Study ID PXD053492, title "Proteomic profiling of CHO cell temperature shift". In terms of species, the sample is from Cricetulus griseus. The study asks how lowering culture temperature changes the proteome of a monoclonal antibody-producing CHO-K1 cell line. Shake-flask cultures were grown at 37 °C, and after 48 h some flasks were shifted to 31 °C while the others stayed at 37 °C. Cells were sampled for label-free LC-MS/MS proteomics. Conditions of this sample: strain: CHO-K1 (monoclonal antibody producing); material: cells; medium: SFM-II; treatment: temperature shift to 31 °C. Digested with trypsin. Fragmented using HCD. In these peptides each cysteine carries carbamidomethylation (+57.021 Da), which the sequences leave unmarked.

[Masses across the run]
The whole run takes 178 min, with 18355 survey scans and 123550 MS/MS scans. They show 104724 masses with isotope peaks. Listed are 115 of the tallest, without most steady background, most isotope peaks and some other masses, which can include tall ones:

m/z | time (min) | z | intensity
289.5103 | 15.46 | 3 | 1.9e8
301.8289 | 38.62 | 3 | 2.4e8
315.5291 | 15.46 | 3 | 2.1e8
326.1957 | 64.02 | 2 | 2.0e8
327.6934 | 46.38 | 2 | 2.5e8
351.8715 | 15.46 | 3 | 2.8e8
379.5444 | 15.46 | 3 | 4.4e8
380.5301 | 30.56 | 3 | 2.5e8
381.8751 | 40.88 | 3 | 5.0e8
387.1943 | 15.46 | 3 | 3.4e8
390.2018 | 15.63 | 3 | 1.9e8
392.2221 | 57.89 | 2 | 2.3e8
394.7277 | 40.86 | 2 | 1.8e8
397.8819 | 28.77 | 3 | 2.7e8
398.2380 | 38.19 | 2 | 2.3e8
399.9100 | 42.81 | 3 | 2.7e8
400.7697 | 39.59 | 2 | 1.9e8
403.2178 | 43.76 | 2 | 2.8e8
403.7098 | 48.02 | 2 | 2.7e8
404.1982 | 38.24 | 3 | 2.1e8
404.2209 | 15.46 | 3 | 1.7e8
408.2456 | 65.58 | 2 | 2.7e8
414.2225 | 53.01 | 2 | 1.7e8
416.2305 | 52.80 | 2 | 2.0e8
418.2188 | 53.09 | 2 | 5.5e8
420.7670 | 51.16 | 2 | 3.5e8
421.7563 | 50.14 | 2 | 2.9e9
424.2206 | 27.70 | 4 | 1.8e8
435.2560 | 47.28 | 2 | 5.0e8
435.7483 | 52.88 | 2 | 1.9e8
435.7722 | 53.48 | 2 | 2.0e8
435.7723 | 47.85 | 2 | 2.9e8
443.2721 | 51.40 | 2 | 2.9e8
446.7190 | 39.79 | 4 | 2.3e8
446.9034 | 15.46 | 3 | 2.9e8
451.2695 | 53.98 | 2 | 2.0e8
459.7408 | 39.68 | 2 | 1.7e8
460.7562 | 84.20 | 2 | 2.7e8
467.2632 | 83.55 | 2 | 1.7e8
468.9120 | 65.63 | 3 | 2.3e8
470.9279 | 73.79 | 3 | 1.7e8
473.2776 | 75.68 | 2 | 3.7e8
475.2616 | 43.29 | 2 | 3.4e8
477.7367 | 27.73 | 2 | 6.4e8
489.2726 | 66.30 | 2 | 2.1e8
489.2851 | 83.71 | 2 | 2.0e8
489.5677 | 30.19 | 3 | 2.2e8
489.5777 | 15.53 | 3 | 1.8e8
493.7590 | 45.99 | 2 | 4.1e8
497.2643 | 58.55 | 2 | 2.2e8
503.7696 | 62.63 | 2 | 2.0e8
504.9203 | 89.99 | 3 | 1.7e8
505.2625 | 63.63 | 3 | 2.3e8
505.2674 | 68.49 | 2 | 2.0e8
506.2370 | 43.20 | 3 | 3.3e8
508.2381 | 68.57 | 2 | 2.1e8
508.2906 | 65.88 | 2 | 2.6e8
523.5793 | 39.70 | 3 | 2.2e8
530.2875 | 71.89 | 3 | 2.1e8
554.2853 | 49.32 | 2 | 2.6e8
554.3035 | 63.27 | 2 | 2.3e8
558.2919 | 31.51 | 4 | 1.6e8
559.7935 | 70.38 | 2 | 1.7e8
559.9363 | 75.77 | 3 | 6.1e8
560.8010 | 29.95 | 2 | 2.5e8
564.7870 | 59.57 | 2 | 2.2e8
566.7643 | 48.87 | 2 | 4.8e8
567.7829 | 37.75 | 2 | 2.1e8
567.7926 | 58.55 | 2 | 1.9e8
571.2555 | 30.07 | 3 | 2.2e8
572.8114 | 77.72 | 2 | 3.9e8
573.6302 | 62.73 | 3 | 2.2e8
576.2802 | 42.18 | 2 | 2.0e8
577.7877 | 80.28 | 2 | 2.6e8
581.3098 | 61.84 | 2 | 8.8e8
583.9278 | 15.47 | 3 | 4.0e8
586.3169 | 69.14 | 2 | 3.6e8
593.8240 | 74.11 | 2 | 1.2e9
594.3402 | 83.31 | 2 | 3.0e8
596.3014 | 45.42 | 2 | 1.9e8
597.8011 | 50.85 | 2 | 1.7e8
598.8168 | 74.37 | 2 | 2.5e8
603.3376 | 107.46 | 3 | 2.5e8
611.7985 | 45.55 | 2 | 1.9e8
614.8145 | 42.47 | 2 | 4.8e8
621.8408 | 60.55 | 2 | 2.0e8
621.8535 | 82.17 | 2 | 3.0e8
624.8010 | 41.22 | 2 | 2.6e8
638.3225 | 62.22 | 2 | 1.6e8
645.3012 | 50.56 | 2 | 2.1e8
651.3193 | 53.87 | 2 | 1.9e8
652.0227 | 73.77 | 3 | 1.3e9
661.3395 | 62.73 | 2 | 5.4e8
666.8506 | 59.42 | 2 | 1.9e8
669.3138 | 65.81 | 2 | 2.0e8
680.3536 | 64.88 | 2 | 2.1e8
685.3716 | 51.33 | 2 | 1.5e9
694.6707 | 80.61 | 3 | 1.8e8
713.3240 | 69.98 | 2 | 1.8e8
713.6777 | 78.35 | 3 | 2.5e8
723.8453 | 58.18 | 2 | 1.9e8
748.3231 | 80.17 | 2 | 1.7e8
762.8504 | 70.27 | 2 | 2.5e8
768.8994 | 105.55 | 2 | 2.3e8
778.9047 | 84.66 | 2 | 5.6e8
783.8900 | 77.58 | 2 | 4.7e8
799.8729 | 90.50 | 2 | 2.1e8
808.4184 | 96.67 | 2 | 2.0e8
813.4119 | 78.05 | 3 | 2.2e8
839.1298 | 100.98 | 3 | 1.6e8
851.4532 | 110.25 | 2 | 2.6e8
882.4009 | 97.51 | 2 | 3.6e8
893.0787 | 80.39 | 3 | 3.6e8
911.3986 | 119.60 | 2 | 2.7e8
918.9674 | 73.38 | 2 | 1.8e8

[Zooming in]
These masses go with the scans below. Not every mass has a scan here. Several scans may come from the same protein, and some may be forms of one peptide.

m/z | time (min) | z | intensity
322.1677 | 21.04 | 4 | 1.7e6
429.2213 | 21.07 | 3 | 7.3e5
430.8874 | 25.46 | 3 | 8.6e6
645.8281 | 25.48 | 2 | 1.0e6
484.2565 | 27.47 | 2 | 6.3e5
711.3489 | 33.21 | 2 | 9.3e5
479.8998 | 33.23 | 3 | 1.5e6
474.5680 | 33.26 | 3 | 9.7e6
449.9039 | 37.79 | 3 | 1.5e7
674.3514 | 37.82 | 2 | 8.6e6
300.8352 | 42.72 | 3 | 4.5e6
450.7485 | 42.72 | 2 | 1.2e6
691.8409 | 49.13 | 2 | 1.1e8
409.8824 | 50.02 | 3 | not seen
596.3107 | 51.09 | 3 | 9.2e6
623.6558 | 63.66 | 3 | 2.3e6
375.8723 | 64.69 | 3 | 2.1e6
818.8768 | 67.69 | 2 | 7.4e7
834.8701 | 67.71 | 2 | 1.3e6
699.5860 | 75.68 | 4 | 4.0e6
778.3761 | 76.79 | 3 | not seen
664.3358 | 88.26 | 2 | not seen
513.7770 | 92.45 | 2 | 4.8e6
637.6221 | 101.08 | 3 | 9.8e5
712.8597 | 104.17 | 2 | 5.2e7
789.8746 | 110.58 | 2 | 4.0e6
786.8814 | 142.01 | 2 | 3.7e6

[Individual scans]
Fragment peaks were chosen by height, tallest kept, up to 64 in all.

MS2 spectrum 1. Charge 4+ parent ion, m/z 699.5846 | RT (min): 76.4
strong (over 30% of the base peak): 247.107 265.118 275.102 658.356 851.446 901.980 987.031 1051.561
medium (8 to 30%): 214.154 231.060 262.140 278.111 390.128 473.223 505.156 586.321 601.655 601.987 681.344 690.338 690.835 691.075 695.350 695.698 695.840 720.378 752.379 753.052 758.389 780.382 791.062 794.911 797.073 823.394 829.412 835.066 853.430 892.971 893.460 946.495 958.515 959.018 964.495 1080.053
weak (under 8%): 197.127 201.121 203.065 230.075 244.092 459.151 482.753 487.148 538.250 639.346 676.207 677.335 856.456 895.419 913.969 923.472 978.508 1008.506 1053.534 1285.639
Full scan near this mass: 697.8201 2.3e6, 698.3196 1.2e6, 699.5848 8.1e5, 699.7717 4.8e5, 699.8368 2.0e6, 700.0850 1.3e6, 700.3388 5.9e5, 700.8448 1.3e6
Explained peaks: {"DD-CO internal": 203.065, "DN internal": 230.075, "DD internal": 231.060, "GEG internal": 244.092, "y2": 262.140, "a2": 265.118, "b2-H2O": 275.102, "b3-H2O": 390.128, "y8 2+": 482.753, "b4-H2O": 505.156, "y4": 538.250, "y15 3+": 601.655, "y15 3+ iso1": 601.987, "y16 3+": 639.346, "y17 3+": 658.356, "b6-H2O": 676.207, "y19 3+": 720.378, "y20 3+": 758.389, "y6": 780.382, "y13 2+": 794.911, "y22 3+": 835.066, "y14 2+": 851.446, "y15-H2O 2+": 892.971, "y15-NH3 2+": 893.460, "y15 2+": 901.980, "y8-H2O": 946.495, "y16 2+": 958.515, "y16 2+ iso1": 959.018, "y8": 964.495, "y17-NH3 2+": 978.508, "y17 2+": 987.031, "y18 2+": 1051.561, "y19 2+": 1080.053, "y11": 1285.639}
Matches:
#1 EYDDNGEGITLFRPSHLANKFEDK (high, 99%)
Protein: Protein disulfide-isomerase (A0A8C2LPG3)

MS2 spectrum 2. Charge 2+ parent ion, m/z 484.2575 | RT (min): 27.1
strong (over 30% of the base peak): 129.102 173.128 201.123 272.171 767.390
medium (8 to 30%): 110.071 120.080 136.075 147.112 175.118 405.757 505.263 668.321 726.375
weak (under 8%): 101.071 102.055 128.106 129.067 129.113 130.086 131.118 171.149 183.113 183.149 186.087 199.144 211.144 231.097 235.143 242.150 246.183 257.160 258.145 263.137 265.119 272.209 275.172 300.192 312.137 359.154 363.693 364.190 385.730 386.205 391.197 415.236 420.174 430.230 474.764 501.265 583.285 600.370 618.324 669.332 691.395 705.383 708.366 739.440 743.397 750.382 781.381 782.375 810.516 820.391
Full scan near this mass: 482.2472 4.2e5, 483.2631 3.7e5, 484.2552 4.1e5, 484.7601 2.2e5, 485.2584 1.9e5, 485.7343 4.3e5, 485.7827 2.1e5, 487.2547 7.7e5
Explained peaks: {"immonium Q": 101.071, "immonium E": 102.055, "y1-H2O": 129.102, "y1-NH3": 130.086, "immonium Y": 136.075, "y1": 147.112, "a2": 173.128, "b2-H2O": 183.113, "b2": 201.123, "y2-H2O": 257.160, "y2-NH3": 258.145, "y2": 275.172, "b3": 300.192, "TEQ internal": 359.154, "y3-H2O": 386.205, "y4": 505.263, "y5": 668.321, "y6": 767.390}
Matches:
#1 TVVYTEQK (high, 99%)
Protein: Protein disulfide-isomerase (A0A8C2LPG3)

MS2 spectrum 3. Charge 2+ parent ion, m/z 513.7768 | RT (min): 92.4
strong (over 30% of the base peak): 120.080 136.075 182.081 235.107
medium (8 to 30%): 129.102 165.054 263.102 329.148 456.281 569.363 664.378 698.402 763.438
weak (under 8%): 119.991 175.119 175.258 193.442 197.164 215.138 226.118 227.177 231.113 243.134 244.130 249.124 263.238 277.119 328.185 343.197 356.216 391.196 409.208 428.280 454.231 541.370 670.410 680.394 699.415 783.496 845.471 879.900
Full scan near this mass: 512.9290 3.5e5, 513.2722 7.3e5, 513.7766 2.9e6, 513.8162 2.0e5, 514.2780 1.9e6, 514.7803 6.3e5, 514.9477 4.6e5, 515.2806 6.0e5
Explained peaks: {"immonium F": 120.080, "immonium Y": 136.075, "y1": 182.081, "IE-CO internal": 215.138, "b2-H2O": 226.118, "LI internal": 227.177, "IE internal": 243.134, "b2": 244.130, "EF-CO internal": 249.124, "EF internal": 277.119, "DVL internal": 328.185, "y2": 329.148, "b3": 343.197, "LIE internal": 356.216, "b4": 456.281, "a5": 541.370, "b5": 569.363, "a6": 670.410, "b6-H2O": 680.394, "b6": 698.402, "b7": 845.471}
Matches:
#1 KDVLIEFY (high, 99%)
Protein: Protein disulfide-isomerase (A0A8C2LPG3)

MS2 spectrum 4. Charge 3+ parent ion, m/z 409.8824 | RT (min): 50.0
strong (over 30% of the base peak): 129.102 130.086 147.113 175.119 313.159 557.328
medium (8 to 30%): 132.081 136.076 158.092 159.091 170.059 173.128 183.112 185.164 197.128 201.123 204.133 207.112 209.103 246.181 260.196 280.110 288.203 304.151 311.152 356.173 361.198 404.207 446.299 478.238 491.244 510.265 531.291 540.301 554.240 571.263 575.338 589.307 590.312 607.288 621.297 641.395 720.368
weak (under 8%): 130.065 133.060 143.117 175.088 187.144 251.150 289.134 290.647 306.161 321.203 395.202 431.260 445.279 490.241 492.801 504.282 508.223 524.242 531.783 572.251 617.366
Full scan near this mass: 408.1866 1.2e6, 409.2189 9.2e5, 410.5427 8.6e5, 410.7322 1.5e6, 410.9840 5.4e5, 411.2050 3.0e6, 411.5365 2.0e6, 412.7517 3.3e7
Explained peaks: {"y1-H2O": 129.102, "y1-NH3": 130.086, "y1": 147.113, "y2": 246.181, "b3": 356.173, "p-NH3 3+": 404.207, "y4": 446.299, "y10-H2O 2+": 531.783, "b5": 554.240, "y5-H2O": 557.328, "y5": 575.338}
Matches:
#1 FAHTN(-17.03)VESLVK (medium, 65%)
Protein: Protein disulfide-isomerase (A0A8C2LPG3), if the peptide is right

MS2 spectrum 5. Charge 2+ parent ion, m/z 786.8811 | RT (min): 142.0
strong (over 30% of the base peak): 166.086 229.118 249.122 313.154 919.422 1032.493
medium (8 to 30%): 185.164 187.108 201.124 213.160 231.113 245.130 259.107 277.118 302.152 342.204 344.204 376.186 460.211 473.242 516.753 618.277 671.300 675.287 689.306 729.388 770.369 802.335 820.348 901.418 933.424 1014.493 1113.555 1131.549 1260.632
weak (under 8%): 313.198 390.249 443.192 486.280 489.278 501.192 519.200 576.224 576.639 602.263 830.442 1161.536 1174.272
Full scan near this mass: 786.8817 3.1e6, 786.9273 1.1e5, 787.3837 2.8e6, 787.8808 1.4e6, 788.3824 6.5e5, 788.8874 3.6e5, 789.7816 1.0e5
Explained peaks: {"y1": 166.086, "LV-CO internal": 185.164, "b2": 187.108, "VE-CO internal": 201.124, "LV internal": 213.160, "VE internal": 229.118, "LM internal": 245.130, "EF-CO internal": 249.122, "EF-H2O internal": 259.107, "EF internal": 277.118, "GLM internal": 302.152, "y2": 313.154, "LVE internal": 342.204, "VEF internal": 376.186, "b5": 460.211, "MLVE internal": 473.242, "b7": 618.277, "b8": 675.287, "b9-H2O": 770.369, "b10-H2O": 901.418, "b10": 919.422, "b11-H2O": 1014.493, "b11": 1032.493, "y10": 1113.555, "b12": 1131.549, "b13": 1260.632}
Matches:
#1 VSDTGSAGLMLVEFF (high, 99%)
Protein: Protein disulfide-isomerase (A0A8C2LPG3)

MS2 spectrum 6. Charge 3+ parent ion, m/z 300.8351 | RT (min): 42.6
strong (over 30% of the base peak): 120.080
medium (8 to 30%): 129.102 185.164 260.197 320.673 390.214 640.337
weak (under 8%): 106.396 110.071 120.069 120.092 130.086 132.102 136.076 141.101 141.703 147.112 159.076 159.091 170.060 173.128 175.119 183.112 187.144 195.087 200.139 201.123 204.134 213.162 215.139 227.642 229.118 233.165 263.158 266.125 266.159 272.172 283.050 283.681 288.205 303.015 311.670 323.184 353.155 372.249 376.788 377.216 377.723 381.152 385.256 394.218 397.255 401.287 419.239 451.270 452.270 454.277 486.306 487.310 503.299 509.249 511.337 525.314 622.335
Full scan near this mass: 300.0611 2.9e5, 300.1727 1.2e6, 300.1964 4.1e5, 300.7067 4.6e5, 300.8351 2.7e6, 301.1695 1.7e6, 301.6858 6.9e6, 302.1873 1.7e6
Explained peaks: {"immonium H": 110.071, "immonium F": 120.080, "y1": 132.102, "GH internal": 195.087, "LD-CO internal": 201.123, "y4 2+": 227.642, "LD internal": 229.118, "a2": 233.165, "y2": 260.197, "y5 2+": 263.158, "AGH internal": 266.125, "HK internal": 266.159, "y6-H2O 2+": 311.670, "y6 2+": 320.673, "GHK internal": 323.184, "y7 2+": 377.216, "DAGH internal": 381.152, "AGHK internal": 394.218, "y3": 397.255, "y4": 454.277, "y5": 525.314, "y6-H2O": 622.335, "y6": 640.337}
Matches:
#1 FLDAGHKL (high, 99%)
Protein: Protein disulfide-isomerase (A0A8C2LPG3)

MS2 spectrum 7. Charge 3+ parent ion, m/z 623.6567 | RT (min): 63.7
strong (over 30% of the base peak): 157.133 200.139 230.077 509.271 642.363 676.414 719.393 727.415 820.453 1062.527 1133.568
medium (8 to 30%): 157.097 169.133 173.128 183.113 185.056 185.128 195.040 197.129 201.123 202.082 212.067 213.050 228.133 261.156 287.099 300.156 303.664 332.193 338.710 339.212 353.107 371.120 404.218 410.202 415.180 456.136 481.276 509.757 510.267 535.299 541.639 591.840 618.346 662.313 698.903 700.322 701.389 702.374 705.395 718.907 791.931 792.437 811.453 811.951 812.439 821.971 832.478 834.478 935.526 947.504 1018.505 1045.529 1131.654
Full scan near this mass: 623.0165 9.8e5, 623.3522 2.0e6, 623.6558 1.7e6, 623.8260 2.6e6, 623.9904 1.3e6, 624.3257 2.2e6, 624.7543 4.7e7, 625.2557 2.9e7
Explained peaks: {"a2": 202.082, "b2-H2O": 212.067, "b2-NH3": 213.050, "b2": 230.077, "y2": 261.156, "b3": 287.099, "EGI internal": 300.156, "y3": 332.193, "b5-NH3": 456.136, "y9 2+": 535.299, "y10 2+": 591.840, "y11 2+": 642.363, "y12 2+": 698.903, "y13-NH3 2+": 718.907, "y13 2+": 727.415, "y14 2+": 791.931, "y14 2+ iso1": 792.437, "y15-H2O 2+": 811.453, "y15-H2O 2+ iso1": 811.951, "y15 2+": 820.453}
Matches:
#1 DNGEGITLFRPSHLANK (high, 99%)
Protein: Protein disulfide-isomerase (A0A8C2LPG3)

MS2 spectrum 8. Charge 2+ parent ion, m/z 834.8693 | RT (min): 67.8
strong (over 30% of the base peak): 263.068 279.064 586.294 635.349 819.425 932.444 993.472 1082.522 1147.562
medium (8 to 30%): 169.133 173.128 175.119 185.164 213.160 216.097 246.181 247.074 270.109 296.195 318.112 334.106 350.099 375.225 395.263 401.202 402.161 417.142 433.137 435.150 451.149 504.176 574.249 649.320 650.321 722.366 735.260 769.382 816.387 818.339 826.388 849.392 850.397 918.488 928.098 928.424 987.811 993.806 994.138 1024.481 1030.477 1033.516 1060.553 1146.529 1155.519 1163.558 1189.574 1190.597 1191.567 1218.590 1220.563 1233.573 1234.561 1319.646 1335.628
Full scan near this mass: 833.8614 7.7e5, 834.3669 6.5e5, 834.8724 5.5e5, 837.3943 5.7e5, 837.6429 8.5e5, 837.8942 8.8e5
Explained peaks: {"y2": 246.181, "b2": 279.064, "b3": 350.099, "y3": 375.225, "TAND internal": 402.161, "b4-H2O": 433.137, "b4": 451.149, "b5-H2O": 504.176, "PSPYE internal": 574.249, "y5": 635.349, "y6": 722.366, "y7": 819.425, "y8": 918.488, "y9": 1033.516, "y10": 1147.562, "y11": 1218.590, "y12": 1319.646}
Matches:
#1 M(+31.99)DATANDVPSPYEVK (fairly high, 85%)
Protein: Protein disulfide-isomerase (A0A8C2LPG3)

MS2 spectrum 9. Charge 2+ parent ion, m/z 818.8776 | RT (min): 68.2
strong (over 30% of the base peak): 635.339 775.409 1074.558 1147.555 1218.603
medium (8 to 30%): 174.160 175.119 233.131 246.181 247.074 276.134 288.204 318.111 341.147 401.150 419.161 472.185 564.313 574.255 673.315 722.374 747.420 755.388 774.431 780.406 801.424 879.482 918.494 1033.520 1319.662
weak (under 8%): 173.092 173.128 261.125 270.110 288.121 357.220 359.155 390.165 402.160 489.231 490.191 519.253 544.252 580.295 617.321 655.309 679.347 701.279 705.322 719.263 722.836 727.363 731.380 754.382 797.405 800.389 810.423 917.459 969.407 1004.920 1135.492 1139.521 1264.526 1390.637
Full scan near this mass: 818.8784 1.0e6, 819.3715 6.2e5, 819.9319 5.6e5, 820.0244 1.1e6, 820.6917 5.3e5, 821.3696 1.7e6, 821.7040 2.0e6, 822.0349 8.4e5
Against scan 8, this peptide measures about 31.98 Da lighter. Recurring here: that scan's y2, y5, y6, y8, y9, y10, y11 and y12. Shifted by that mass: scan 8's b2 to 247.074, b3 to 318.111, b4 to 419.161.
Explained peaks: {"y2": 246.181, "b2": 247.074, "DAT-H2O internal": 270.110, "DAT internal": 288.121, "b3": 318.111, "y3-H2O": 357.220, "DATA internal": 359.155, "PYE internal": 390.165, "b4-H2O": 401.150, "TAND internal": 402.160, "b4": 419.161, "b5-H2O": 472.185, "PYEV internal": 489.231, "b5": 490.191, "PSPYE internal": 574.255, "y5-H2O": 617.321, "y5": 635.339, "PSPYEV internal": 673.315, "b7": 719.263, "y6": 722.374, "y7-H2O": 801.424, "y8": 918.494, "y9": 1033.520, "y10": 1147.555, "y11": 1218.603, "y12": 1319.662}
Matches:
#1 MDATANDVPSPYEVK (high, 99%)
Protein: Protein disulfide-isomerase (A0A8C2LPG3)

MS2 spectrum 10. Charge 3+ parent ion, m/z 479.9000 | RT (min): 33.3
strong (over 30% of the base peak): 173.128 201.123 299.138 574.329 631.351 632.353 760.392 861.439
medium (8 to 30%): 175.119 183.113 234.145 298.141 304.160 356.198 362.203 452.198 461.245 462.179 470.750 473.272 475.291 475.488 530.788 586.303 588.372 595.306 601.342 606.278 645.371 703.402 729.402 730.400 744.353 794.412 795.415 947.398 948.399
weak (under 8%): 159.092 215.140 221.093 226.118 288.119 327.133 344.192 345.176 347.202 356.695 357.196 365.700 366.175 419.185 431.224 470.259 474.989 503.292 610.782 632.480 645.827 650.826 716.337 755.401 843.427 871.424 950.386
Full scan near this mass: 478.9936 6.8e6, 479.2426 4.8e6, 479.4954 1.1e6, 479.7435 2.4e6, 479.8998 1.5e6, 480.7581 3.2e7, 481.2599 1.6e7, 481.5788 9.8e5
Explained peaks: {"a2": 221.093, "y2": 234.145, "y3-H2O": 344.192, "y3-NH3": 345.176, "y3": 362.203, "y8 2+": 473.272, "y4": 475.291, "y9 2+": 530.788, "y10-H2O 2+": 586.303, "y5": 588.372, "y10 2+": 595.306, "y11 2+": 645.827, "y6": 703.402}
Matches:
#1 M(+15.99)TEDNKDLIQSK (fairly high, 90%)
Protein: Protein disulfide-isomerase (A0A8C2LPG3)

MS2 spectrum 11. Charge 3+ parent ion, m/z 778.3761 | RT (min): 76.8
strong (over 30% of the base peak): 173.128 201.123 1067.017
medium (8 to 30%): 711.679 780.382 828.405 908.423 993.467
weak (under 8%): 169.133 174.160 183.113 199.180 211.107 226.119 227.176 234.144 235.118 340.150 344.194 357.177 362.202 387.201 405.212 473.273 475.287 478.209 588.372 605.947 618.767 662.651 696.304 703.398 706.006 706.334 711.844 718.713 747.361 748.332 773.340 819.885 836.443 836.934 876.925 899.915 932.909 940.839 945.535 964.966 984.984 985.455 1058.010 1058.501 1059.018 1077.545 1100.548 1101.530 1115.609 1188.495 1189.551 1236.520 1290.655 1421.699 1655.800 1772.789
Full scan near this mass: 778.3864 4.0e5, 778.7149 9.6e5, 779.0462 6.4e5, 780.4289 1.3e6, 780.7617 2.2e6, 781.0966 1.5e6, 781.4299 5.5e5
Compared with scan 10, this peptide measures about 895.43 Da heavier. The peaks in common include that scan's y2, y3, y4, y5, y6 and y8 2+.
Explained peaks: {"a2": 173.128, "b2-H2O": 183.113, "LI-CO internal": 199.180, "b2": 201.123, "LI internal": 227.176, "y2": 234.144, "PH internal": 235.118, "y3-H2O": 344.194, "y3": 362.202, "b4-H2O": 387.201, "b4": 405.212, "y8 2+": 473.273, "y4": 475.287, "FGIC internal": 478.209, "y5": 588.372, "y17 3+": 662.651, "y6": 703.398, "y18 3+": 711.679, "y14-NH3 2+": 819.885, "y14 2+": 828.405, "y15-NH3 2+": 899.915, "y15 2+": 908.423, "y8": 945.535, "y16 2+": 964.966, "y17 2+": 993.467, "y18-H2O 2+": 1058.010, "y18-NH3 2+": 1058.501, "y18 2+": 1067.017, "y11": 1290.655, "y12": 1421.699, "y14": 1655.800}
Matches:
#1 SIFGICPHMTEDNKDLIQSK (high, 99%)
Protein: Protein disulfide-isomerase (A0A8C2LPG3)

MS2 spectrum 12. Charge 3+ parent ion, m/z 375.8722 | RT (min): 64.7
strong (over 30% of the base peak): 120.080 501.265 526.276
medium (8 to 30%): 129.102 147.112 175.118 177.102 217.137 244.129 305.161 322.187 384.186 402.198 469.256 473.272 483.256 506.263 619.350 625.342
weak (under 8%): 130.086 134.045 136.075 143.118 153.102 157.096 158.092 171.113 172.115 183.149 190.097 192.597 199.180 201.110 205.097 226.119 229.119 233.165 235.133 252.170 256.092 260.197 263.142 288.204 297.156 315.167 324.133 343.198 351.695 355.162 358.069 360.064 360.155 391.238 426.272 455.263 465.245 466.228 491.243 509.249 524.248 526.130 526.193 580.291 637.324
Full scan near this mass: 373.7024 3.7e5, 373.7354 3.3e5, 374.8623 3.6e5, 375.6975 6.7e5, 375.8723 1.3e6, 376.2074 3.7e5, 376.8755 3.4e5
Explained peaks: {"immonium F": 120.080, "VG-CO internal": 129.102, "VG internal": 157.096, "y1-NH3": 158.092, "y1": 175.118, "GF-CO internal": 177.102, "b4-H2O 2+": 192.597, "GF internal": 205.097, "b2-H2O": 226.119, "y3 2+": 235.133, "b2": 244.129, "b3-H2O": 297.156, "y2-NH3": 305.161, "b3": 315.167, "y2": 322.187, "SVVG internal": 343.198, "b4-H2O": 384.186, "b4": 402.198, "y3": 469.256, "a5": 473.272, "b5-H2O": 483.256, "b5": 501.265, "y4-NH3": 509.249, "y4": 526.276, "y5": 625.342}
Matches:
#1 KDASVVGFFR (high, 99%)
Protein: Protein disulfide-isomerase (A0A8C2LPG3)

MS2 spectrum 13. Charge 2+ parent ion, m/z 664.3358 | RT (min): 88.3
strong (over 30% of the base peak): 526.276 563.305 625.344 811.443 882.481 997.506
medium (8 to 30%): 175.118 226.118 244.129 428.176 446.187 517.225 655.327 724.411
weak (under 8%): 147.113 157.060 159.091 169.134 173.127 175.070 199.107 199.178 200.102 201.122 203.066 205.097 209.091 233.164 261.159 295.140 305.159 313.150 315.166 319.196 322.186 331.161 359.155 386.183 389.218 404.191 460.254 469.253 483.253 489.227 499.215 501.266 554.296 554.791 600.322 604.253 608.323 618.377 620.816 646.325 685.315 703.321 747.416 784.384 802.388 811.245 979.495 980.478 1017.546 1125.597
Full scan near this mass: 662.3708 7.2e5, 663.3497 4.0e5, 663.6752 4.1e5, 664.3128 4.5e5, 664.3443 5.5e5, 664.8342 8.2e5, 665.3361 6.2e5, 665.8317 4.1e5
Against scan 12, this peptide measures about 202.06 Da heavier. Shared peaks include that scan's y1, y2, y3, y4 and y5. Shifted by that mass: scan 12's b2 to 446.187 (b4 here), b3 to 517.225 (b5 here), b4 to 604.253 (b6 here), b5 to 703.321 (b7 here).
Explained peaks: {"a2": 175.070, "y1": 175.118, "b2": 203.066, "GF internal": 205.097, "DK internal": 244.129, "FF internal": 295.140, "y2-NH3": 305.159, "b3-H2O": 313.150, "KDA internal": 315.166, "y2": 322.186, "b3": 331.161, "DKD internal": 359.155, "b4-H2O": 428.176, "b4": 446.187, "y3": 469.253, "a5": 489.227, "b5-H2O": 499.215, "b5": 517.225, "y4": 526.276, "y10-H2O 2+": 554.296, "y10-NH3 2+": 554.791, "y10 2+": 563.305, "b6": 604.253, "y5-NH3": 608.323, "y11 2+": 620.816, "y5": 625.344, "p-H2O 2+": 655.327, "b7-H2O": 685.315, "b7": 703.321, "y6": 724.411, "b8-H2O": 784.384, "b8": 802.388, "y7": 811.443, "y8": 882.481, "y9-H2O": 979.495, "y9-NH3": 980.478, "y9": 997.506, "y10": 1125.597}
Matches:
#1 SDKDASVVGFFR (high, 99%)
Protein: Protein disulfide-isomerase (A0A8C2LPG3)

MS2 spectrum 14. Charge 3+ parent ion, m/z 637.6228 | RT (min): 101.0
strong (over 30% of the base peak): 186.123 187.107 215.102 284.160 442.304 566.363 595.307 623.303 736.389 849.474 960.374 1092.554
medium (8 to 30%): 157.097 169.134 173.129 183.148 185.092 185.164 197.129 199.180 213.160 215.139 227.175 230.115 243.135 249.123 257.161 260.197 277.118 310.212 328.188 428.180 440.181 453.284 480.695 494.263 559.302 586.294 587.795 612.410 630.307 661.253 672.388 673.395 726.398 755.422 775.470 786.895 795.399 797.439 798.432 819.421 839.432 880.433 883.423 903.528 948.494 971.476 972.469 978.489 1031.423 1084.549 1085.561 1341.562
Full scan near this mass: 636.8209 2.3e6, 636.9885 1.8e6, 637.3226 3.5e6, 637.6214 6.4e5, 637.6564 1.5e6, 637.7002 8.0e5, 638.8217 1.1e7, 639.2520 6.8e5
Explained peaks: {"a2": 187.107, "b2": 215.102, "b3": 328.188, "EFY internal": 440.181, "y7 2+": 480.695, "y5": 661.253, "b7": 880.433, "y7": 960.374, "y8": 1031.423, "y10": 1341.562}
Matches:
#1 DVLIEFYAPW(+15.99)CGHCK (very low, 30%)
#2 DVLIEFYAP(+15.99)WCGHCK (very low, 10%)
These differ only in where the modification sits.
Protein: Protein disulfide-isomerase (A0A8C2LPG3), if the peptide is right

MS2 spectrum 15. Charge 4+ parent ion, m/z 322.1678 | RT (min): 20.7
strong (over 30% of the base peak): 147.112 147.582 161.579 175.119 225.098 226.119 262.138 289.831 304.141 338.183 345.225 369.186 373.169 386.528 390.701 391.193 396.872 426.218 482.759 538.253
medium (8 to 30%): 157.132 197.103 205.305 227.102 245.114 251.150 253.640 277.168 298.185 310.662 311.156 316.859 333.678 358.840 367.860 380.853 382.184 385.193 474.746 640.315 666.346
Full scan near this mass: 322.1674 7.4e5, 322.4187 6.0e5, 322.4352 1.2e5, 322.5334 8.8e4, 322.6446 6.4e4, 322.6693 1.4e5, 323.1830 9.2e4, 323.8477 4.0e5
Against scan 1, the neutral mass is about 1509.67 Da lighter. The peaks in common include scan 1's y2, y4 and y8 2+.
Explained peaks: {"y1": 147.112, "b3 2+": 161.579, "SH-CO internal": 197.103, "SH internal": 225.098, "y2-NH3": 245.114, "HL internal": 251.150, "b5 2+": 253.640, "y2": 262.138, "b3-H2O": 304.141, "b6 2+": 310.662, "y5 2+": 333.678, "SHL internal": 338.183, "y9 3+": 367.860, "y3-H2O": 373.169, "y6-NH3 2+": 382.184, "y6 2+": 390.701, "y10 3+": 396.872, "y7 2+": 426.218, "y8 2+": 482.759, "y4": 538.253, "y5": 666.346}
Matches:
#1 PSHLANKFEDK (high, 99%)
Protein: Protein disulfide-isomerase (A0A8C2LPG3)

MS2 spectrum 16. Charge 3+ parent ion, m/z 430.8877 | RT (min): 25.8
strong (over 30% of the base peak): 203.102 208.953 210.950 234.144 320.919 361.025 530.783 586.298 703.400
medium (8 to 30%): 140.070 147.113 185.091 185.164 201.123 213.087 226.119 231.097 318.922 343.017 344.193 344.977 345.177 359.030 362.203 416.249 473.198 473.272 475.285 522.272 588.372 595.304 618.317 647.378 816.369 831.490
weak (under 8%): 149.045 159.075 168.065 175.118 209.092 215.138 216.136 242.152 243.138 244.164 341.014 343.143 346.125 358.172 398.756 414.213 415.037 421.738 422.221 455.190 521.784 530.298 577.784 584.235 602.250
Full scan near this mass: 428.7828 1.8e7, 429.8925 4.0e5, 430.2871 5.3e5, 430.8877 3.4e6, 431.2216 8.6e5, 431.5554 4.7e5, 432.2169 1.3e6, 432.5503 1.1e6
Against scan 11, this peptide measures about 1042.47 Da lighter. The peaks in common include that scan's y2, y3, y4, y5, y6 and y8 2+.
Explained peaks: {"y1": 147.113, "a2": 203.102, "b2-H2O": 213.087, "y2-H2O": 216.136, "b2": 231.097, "y2": 234.144, "IQ internal": 242.152, "b6-H2O 2+": 343.143, "y3-H2O": 344.193, "y3-NH3": 345.177, "b3": 346.125, "DNK internal": 358.172, "y3": 362.203, "y7 2+": 416.249, "DNKD internal": 473.198, "y8 2+": 473.272, "y4": 475.285, "y9-H2O 2+": 521.784, "y9-NH3 2+": 522.272, "y9 2+": 530.783, "y10-H2O 2+": 586.298, "y5": 588.372, "y10 2+": 595.304, "y6": 703.400, "b7": 816.369, "y7": 831.490}
Matches:
#1 TEDNKDLIQSK (high, 99%)
Protein: Protein disulfide-isomerase (A0A8C2LPG3)

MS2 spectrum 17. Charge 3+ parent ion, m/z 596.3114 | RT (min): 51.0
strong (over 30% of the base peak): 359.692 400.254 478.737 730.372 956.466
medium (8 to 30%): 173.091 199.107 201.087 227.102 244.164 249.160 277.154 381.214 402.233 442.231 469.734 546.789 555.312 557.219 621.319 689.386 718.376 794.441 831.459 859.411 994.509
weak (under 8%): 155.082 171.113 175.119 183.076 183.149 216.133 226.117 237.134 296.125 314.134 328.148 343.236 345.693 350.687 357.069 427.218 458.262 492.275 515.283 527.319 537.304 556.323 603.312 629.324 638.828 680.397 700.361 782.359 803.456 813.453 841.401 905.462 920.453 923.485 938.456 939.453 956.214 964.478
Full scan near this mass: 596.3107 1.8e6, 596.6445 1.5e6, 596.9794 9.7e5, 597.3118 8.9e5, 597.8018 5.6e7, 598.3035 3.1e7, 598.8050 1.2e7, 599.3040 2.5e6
Explained peaks: {"GP internal": 155.082, "EP-CO internal": 199.107, "KS internal": 216.133, "EP internal": 227.102, "a2": 249.160, "b2": 277.154, "SEP-H2O internal": 296.125, "SEP internal": 314.134, "PET internal": 328.148, "y3": 343.236, "b6-H2O 2+": 350.687, "b6 2+": 359.692, "y4": 400.254, "SEPI internal": 427.218, "KSEP internal": 442.231, "LKSE internal": 458.262, "y9-H2O 2+": 469.734, "y9 2+": 478.737, "y5": 515.283, "PETND internal": 557.219, "b5-H2O": 603.312, "b5": 621.319, "y6": 629.324, "b6-H2O": 700.361, "b6": 718.376, "y7": 730.372, "b7-H2O": 813.453, "b7": 831.459, "y8-H2O": 841.401, "y8": 859.411, "y9-H2O": 938.456, "y9": 956.466}
Matches:
#1 YLKSEPIPETNDGPVK (high, 99%)
Protein: Protein disulfide-isomerase (A0A8C2LPG3)

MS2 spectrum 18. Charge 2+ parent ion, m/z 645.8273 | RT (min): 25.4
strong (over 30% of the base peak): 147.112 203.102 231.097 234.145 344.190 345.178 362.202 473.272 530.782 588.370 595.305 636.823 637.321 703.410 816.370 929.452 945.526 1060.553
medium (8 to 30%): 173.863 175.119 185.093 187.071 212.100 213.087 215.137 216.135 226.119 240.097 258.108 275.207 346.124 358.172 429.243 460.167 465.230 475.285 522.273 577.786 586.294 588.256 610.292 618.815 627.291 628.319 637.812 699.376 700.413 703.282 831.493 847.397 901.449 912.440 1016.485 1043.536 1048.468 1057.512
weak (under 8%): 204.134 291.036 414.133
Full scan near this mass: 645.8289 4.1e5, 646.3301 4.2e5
The same neutral mass as scan 16, at another charge and at about the same time. Shared peaks include scan 16's y2, y3, y4, y5, y7, y8 2+, y9 2+ and y10 2+.
Explained peaks: {"y1": 147.112, "a2": 203.102, "b2-H2O": 213.087, "y2-H2O": 216.135, "b2": 231.097, "y2": 234.145, "y3-H2O": 344.190, "y3-NH3": 345.178, "b3": 346.124, "DNK internal": 358.172, "y3": 362.202, "b4": 460.167, "b8 2+": 465.230, "y8 2+": 473.272, "y4": 475.285, "y9-NH3 2+": 522.273, "y9 2+": 530.782, "y10-H2O 2+": 586.294, "b5": 588.256, "y5": 588.370, "y10 2+": 595.305, "p-H2O 2+": 636.823, "p-NH3 2+": 637.321, "b6": 703.282, "b7": 816.370, "y7": 831.493, "b8": 929.452, "y8": 945.526, "y9-NH3": 1043.536, "b9": 1057.512, "y9": 1060.553}
Matches:
#1 TEDNKDLIQSK (high, 99%)
Protein: Protein disulfide-isomerase (A0A8C2LPG3)

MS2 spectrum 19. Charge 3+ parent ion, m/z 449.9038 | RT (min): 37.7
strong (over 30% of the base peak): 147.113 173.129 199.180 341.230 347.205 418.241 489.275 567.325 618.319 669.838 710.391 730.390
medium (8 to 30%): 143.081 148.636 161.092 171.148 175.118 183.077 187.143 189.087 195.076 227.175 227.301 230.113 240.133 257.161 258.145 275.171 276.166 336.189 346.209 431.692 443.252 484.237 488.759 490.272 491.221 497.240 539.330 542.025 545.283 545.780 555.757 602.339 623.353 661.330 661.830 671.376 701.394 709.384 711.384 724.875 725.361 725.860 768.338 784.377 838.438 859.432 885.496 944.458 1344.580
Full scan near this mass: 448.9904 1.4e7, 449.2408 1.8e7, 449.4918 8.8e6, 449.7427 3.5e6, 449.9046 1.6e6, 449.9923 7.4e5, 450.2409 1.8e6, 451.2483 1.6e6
Explained peaks: {"y1": 175.118, "y2": 276.166, "b3": 341.230, "y3": 347.205, "y4": 418.241, "y5": 489.275, "a5": 539.330, "b5": 567.325, "y6": 618.319, "b6": 730.390, "b7": 859.432}
Matches:
#1 RLAPEYEAAATR (high, 99%)
Protein: Protein disulfide-isomerase (A0A8C2LPG3)

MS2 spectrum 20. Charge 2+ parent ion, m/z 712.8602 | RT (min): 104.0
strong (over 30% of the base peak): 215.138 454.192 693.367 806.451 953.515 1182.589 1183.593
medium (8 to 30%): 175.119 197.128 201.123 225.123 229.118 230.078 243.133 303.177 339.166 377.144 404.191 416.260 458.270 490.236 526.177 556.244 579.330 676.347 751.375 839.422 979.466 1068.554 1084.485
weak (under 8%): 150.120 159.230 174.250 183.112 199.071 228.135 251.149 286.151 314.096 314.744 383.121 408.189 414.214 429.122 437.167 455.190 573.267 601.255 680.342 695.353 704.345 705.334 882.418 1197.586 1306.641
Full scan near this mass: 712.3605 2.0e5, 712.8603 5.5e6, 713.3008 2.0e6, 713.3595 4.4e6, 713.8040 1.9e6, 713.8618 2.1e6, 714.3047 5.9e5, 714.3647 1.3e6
Explained peaks: {"y1": 175.119, "a2": 215.138, "b2-H2O": 225.123, "LN internal": 228.135, "ND internal": 230.078, "b2": 243.133, "y2-NH3": 286.151, "y2": 303.177, "b3-H2O": 339.166, "NDF internal": 377.144, "y3": 416.260, "b4-H2O": 454.192, "b5-H2O": 601.255, "y5-NH3": 676.347, "y5": 693.367, "p-NH3 2+": 704.345, "y6": 806.451, "y7": 953.515, "y8": 1068.554, "y9": 1182.589, "y9 iso1": 1183.593}
Matches:
#1 ELNDFINYLQR (high, 99%)
Protein: Protein disulfide-isomerase (A0A8C2LPG3)

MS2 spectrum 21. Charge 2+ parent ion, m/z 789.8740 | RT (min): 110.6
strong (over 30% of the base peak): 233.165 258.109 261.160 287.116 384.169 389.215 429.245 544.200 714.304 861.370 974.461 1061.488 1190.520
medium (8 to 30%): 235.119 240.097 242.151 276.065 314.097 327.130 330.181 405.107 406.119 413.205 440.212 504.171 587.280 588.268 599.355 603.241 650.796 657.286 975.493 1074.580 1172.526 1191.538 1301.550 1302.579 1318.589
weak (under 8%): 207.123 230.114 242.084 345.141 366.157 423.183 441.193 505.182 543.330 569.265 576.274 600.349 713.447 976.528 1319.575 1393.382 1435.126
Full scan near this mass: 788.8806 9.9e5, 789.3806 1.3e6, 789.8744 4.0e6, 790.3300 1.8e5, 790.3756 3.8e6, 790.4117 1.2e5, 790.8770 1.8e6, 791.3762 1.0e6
Explained peaks: {"PH-CO internal": 207.123, "QE-CO internal": 230.114, "a2": 233.165, "PH internal": 235.119, "QE-H2O internal": 240.097, "IQ internal": 242.151, "QE internal": 258.109, "b2": 261.160, "y2": 287.116, "QES-H2O internal": 327.130, "QES internal": 345.141, "y3-H2O": 366.157, "y3": 384.169, "b3": 389.215, "y4": 544.200, "b5-H2O": 587.280, "b5-NH3": 588.268, "y11-H2O 2+": 650.796, "y5": 657.286, "y6": 714.304, "y7": 861.370, "y8": 974.461, "y9": 1061.488, "y10-H2O": 1172.526, "y10": 1190.520, "y11-NH3": 1301.550, "y11": 1318.589}
Matches:
#1 FIQESIFGICPHM (high, 99%)
Protein: Protein disulfide-isomerase (A0A8C2LPG3)

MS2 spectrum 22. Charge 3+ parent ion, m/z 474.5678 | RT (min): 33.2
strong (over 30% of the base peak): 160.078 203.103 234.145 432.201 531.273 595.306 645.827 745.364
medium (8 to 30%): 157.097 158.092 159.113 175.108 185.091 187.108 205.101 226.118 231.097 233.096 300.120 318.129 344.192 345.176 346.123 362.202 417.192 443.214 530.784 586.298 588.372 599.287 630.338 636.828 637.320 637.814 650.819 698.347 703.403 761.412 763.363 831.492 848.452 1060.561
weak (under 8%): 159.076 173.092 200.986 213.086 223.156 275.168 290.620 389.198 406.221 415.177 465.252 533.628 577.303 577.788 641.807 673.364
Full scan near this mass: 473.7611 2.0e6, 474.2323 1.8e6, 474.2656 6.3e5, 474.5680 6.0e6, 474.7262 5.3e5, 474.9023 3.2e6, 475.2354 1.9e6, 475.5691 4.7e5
Relative to scan 10, this peptide measures about 16.00 Da lighter. The peaks in common include scan 10's y2, y3, y5, y6, y9 2+, y10 2+ and y11 2+.
Explained peaks: {"y3-NH3 2+": 173.092, "TE-CO internal": 203.103, "a2": 205.101, "TE-H2O internal": 213.086, "TE internal": 231.097, "b2": 233.096, "y2": 234.145, "y3-H2O": 344.192, "y3-NH3": 345.176, "TED internal": 346.123, "y3": 362.202, "y9 2+": 530.784, "y10-H2O 2+": 586.298, "y5": 588.372, "y10 2+": 595.306, "y11-H2O 2+": 636.828, "y11-NH3 2+": 637.320, "y11 2+": 645.827, "y6": 703.403, "y7": 831.492, "y9": 1060.561}
Matches:
#1 MTEDNKDLIQSK (high, 99%)
Protein: Protein disulfide-isomerase (A0A8C2LPG3)

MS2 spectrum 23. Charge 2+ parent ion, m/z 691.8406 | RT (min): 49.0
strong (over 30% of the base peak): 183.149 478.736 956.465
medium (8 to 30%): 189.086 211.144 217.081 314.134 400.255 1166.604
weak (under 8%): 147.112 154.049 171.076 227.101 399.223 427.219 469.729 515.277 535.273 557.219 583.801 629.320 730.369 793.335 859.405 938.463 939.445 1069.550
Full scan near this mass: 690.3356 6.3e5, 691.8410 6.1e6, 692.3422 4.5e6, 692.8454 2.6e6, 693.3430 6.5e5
Against scan 17, the neutral mass is about 404.25 Da lighter. Shared peaks include that scan's y4, y5, y6, y7, y8, y9 and y9 2+. Moved by the same mass: scan 17's b6 to 314.134 (b3 here), b7 to 427.219 (b4 here).
Explained peaks: {"y1": 147.112, "PI-CO internal": 183.149, "a2": 189.086, "PI internal": 211.144, "b2": 217.081, "EP internal": 227.101, "b3": 314.134, "a4": 399.223, "y4": 400.255, "b4": 427.219, "y9-H2O 2+": 469.729, "y9 2+": 478.736, "y5": 515.277, "y10 2+": 535.273, "PETND internal": 557.219, "y11 2+": 583.801, "y6": 629.320, "y7": 730.369, "y8": 859.405, "y9-H2O": 938.463, "y9-NH3": 939.445, "y9": 956.465, "y10": 1069.550, "y11": 1166.604}
Matches:
#1 SEPIPETNDGPVK (high, 99%)
Protein: Protein disulfide-isomerase (A0A8C2LPG3)

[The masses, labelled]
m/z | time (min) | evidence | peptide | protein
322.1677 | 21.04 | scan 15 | PSHLANKFEDK | Protein disulfide-isomerase (A0A8C2LPG3)
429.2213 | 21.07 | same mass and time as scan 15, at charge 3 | PSHLANKFEDK | Protein disulfide-isomerase (A0A8C2LPG3)
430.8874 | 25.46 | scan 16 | TEDNKDLIQSK | Protein disulfide-isomerase (A0A8C2LPG3)
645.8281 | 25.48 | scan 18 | TEDNKDLIQSK | Protein disulfide-isomerase (A0A8C2LPG3)
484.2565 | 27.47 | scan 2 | TVVYTEQK | Protein disulfide-isomerase (A0A8C2LPG3)
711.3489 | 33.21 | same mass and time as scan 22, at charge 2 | MTEDNKDLIQSK | Protein disulfide-isomerase (A0A8C2LPG3)
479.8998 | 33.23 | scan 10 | M(+15.99)TEDNKDLIQSK | Protein disulfide-isomerase (A0A8C2LPG3)
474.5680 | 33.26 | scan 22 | MTEDNKDLIQSK | Protein disulfide-isomerase (A0A8C2LPG3)
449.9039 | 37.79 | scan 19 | RLAPEYEAAATR | Protein disulfide-isomerase (A0A8C2LPG3)
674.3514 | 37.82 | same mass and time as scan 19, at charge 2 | RLAPEYEAAATR | Protein disulfide-isomerase (A0A8C2LPG3)
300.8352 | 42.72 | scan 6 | FLDAGHKL | Protein disulfide-isomerase (A0A8C2LPG3)
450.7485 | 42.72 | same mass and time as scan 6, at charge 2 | FLDAGHKL | Protein disulfide-isomerase (A0A8C2LPG3)
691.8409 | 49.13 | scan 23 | SEPIPETNDGPVK | Protein disulfide-isomerase (A0A8C2LPG3)
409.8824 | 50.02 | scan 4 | FAHTN(-17.03)VESLVK (uncertain) | Protein disulfide-isomerase (A0A8C2LPG3), if the peptide is right
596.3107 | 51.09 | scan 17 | YLKSEPIPETNDGPVK | Protein disulfide-isomerase (A0A8C2LPG3)
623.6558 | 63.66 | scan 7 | DNGEGITLFRPSHLANK | Protein disulfide-isomerase (A0A8C2LPG3)
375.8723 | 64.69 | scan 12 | KDASVVGFFR | Protein disulfide-isomerase (A0A8C2LPG3)
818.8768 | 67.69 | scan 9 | MDATANDVPSPYEVK | Protein disulfide-isomerase (A0A8C2LPG3)
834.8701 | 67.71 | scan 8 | M(+31.99)DATANDVPSPYEVK | Protein disulfide-isomerase (A0A8C2LPG3)
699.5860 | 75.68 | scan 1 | EYDDNGEGITLFRPSHLANKFEDK | Protein disulfide-isomerase (A0A8C2LPG3)
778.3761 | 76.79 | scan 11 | SIFGICPHMTEDNKDLIQSK | Protein disulfide-isomerase (A0A8C2LPG3)
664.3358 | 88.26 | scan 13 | SDKDASVVGFFR | Protein disulfide-isomerase (A0A8C2LPG3)
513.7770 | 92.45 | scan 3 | KDVLIEFY | Protein disulfide-isomerase (A0A8C2LPG3)
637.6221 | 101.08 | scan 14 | DVLIEFYAPW(+15.99)CGHCK (only a guess) | Protein disulfide-isomerase (A0A8C2LPG3), if the peptide is right
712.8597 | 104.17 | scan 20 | ELNDFINYLQR | Protein disulfide-isomerase (A0A8C2LPG3)
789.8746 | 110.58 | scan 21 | FIQESIFGICPHM | Protein disulfide-isomerase (A0A8C2LPG3)
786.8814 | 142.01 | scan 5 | VSDTGSAGLMLVEFF | Protein disulfide-isomerase (A0A8C2LPG3)

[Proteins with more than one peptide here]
- Scans 1, 2, 3, 5, 6, 7, 8, 9, 10, 11, 12, 13, 15, 16, 17, 18, 19, 20, 21, 22 and 23: 18 peptides of Protein disulfide-isomerase (A0A8C2LPG3). These scans cover residues 39-53, 62-73, 150-161, 195-226, 235-258, 290-297, 364-379, 395-402, 434-448 and 472-482 of its 505 residues. Scans 4 and 14 may belong here too.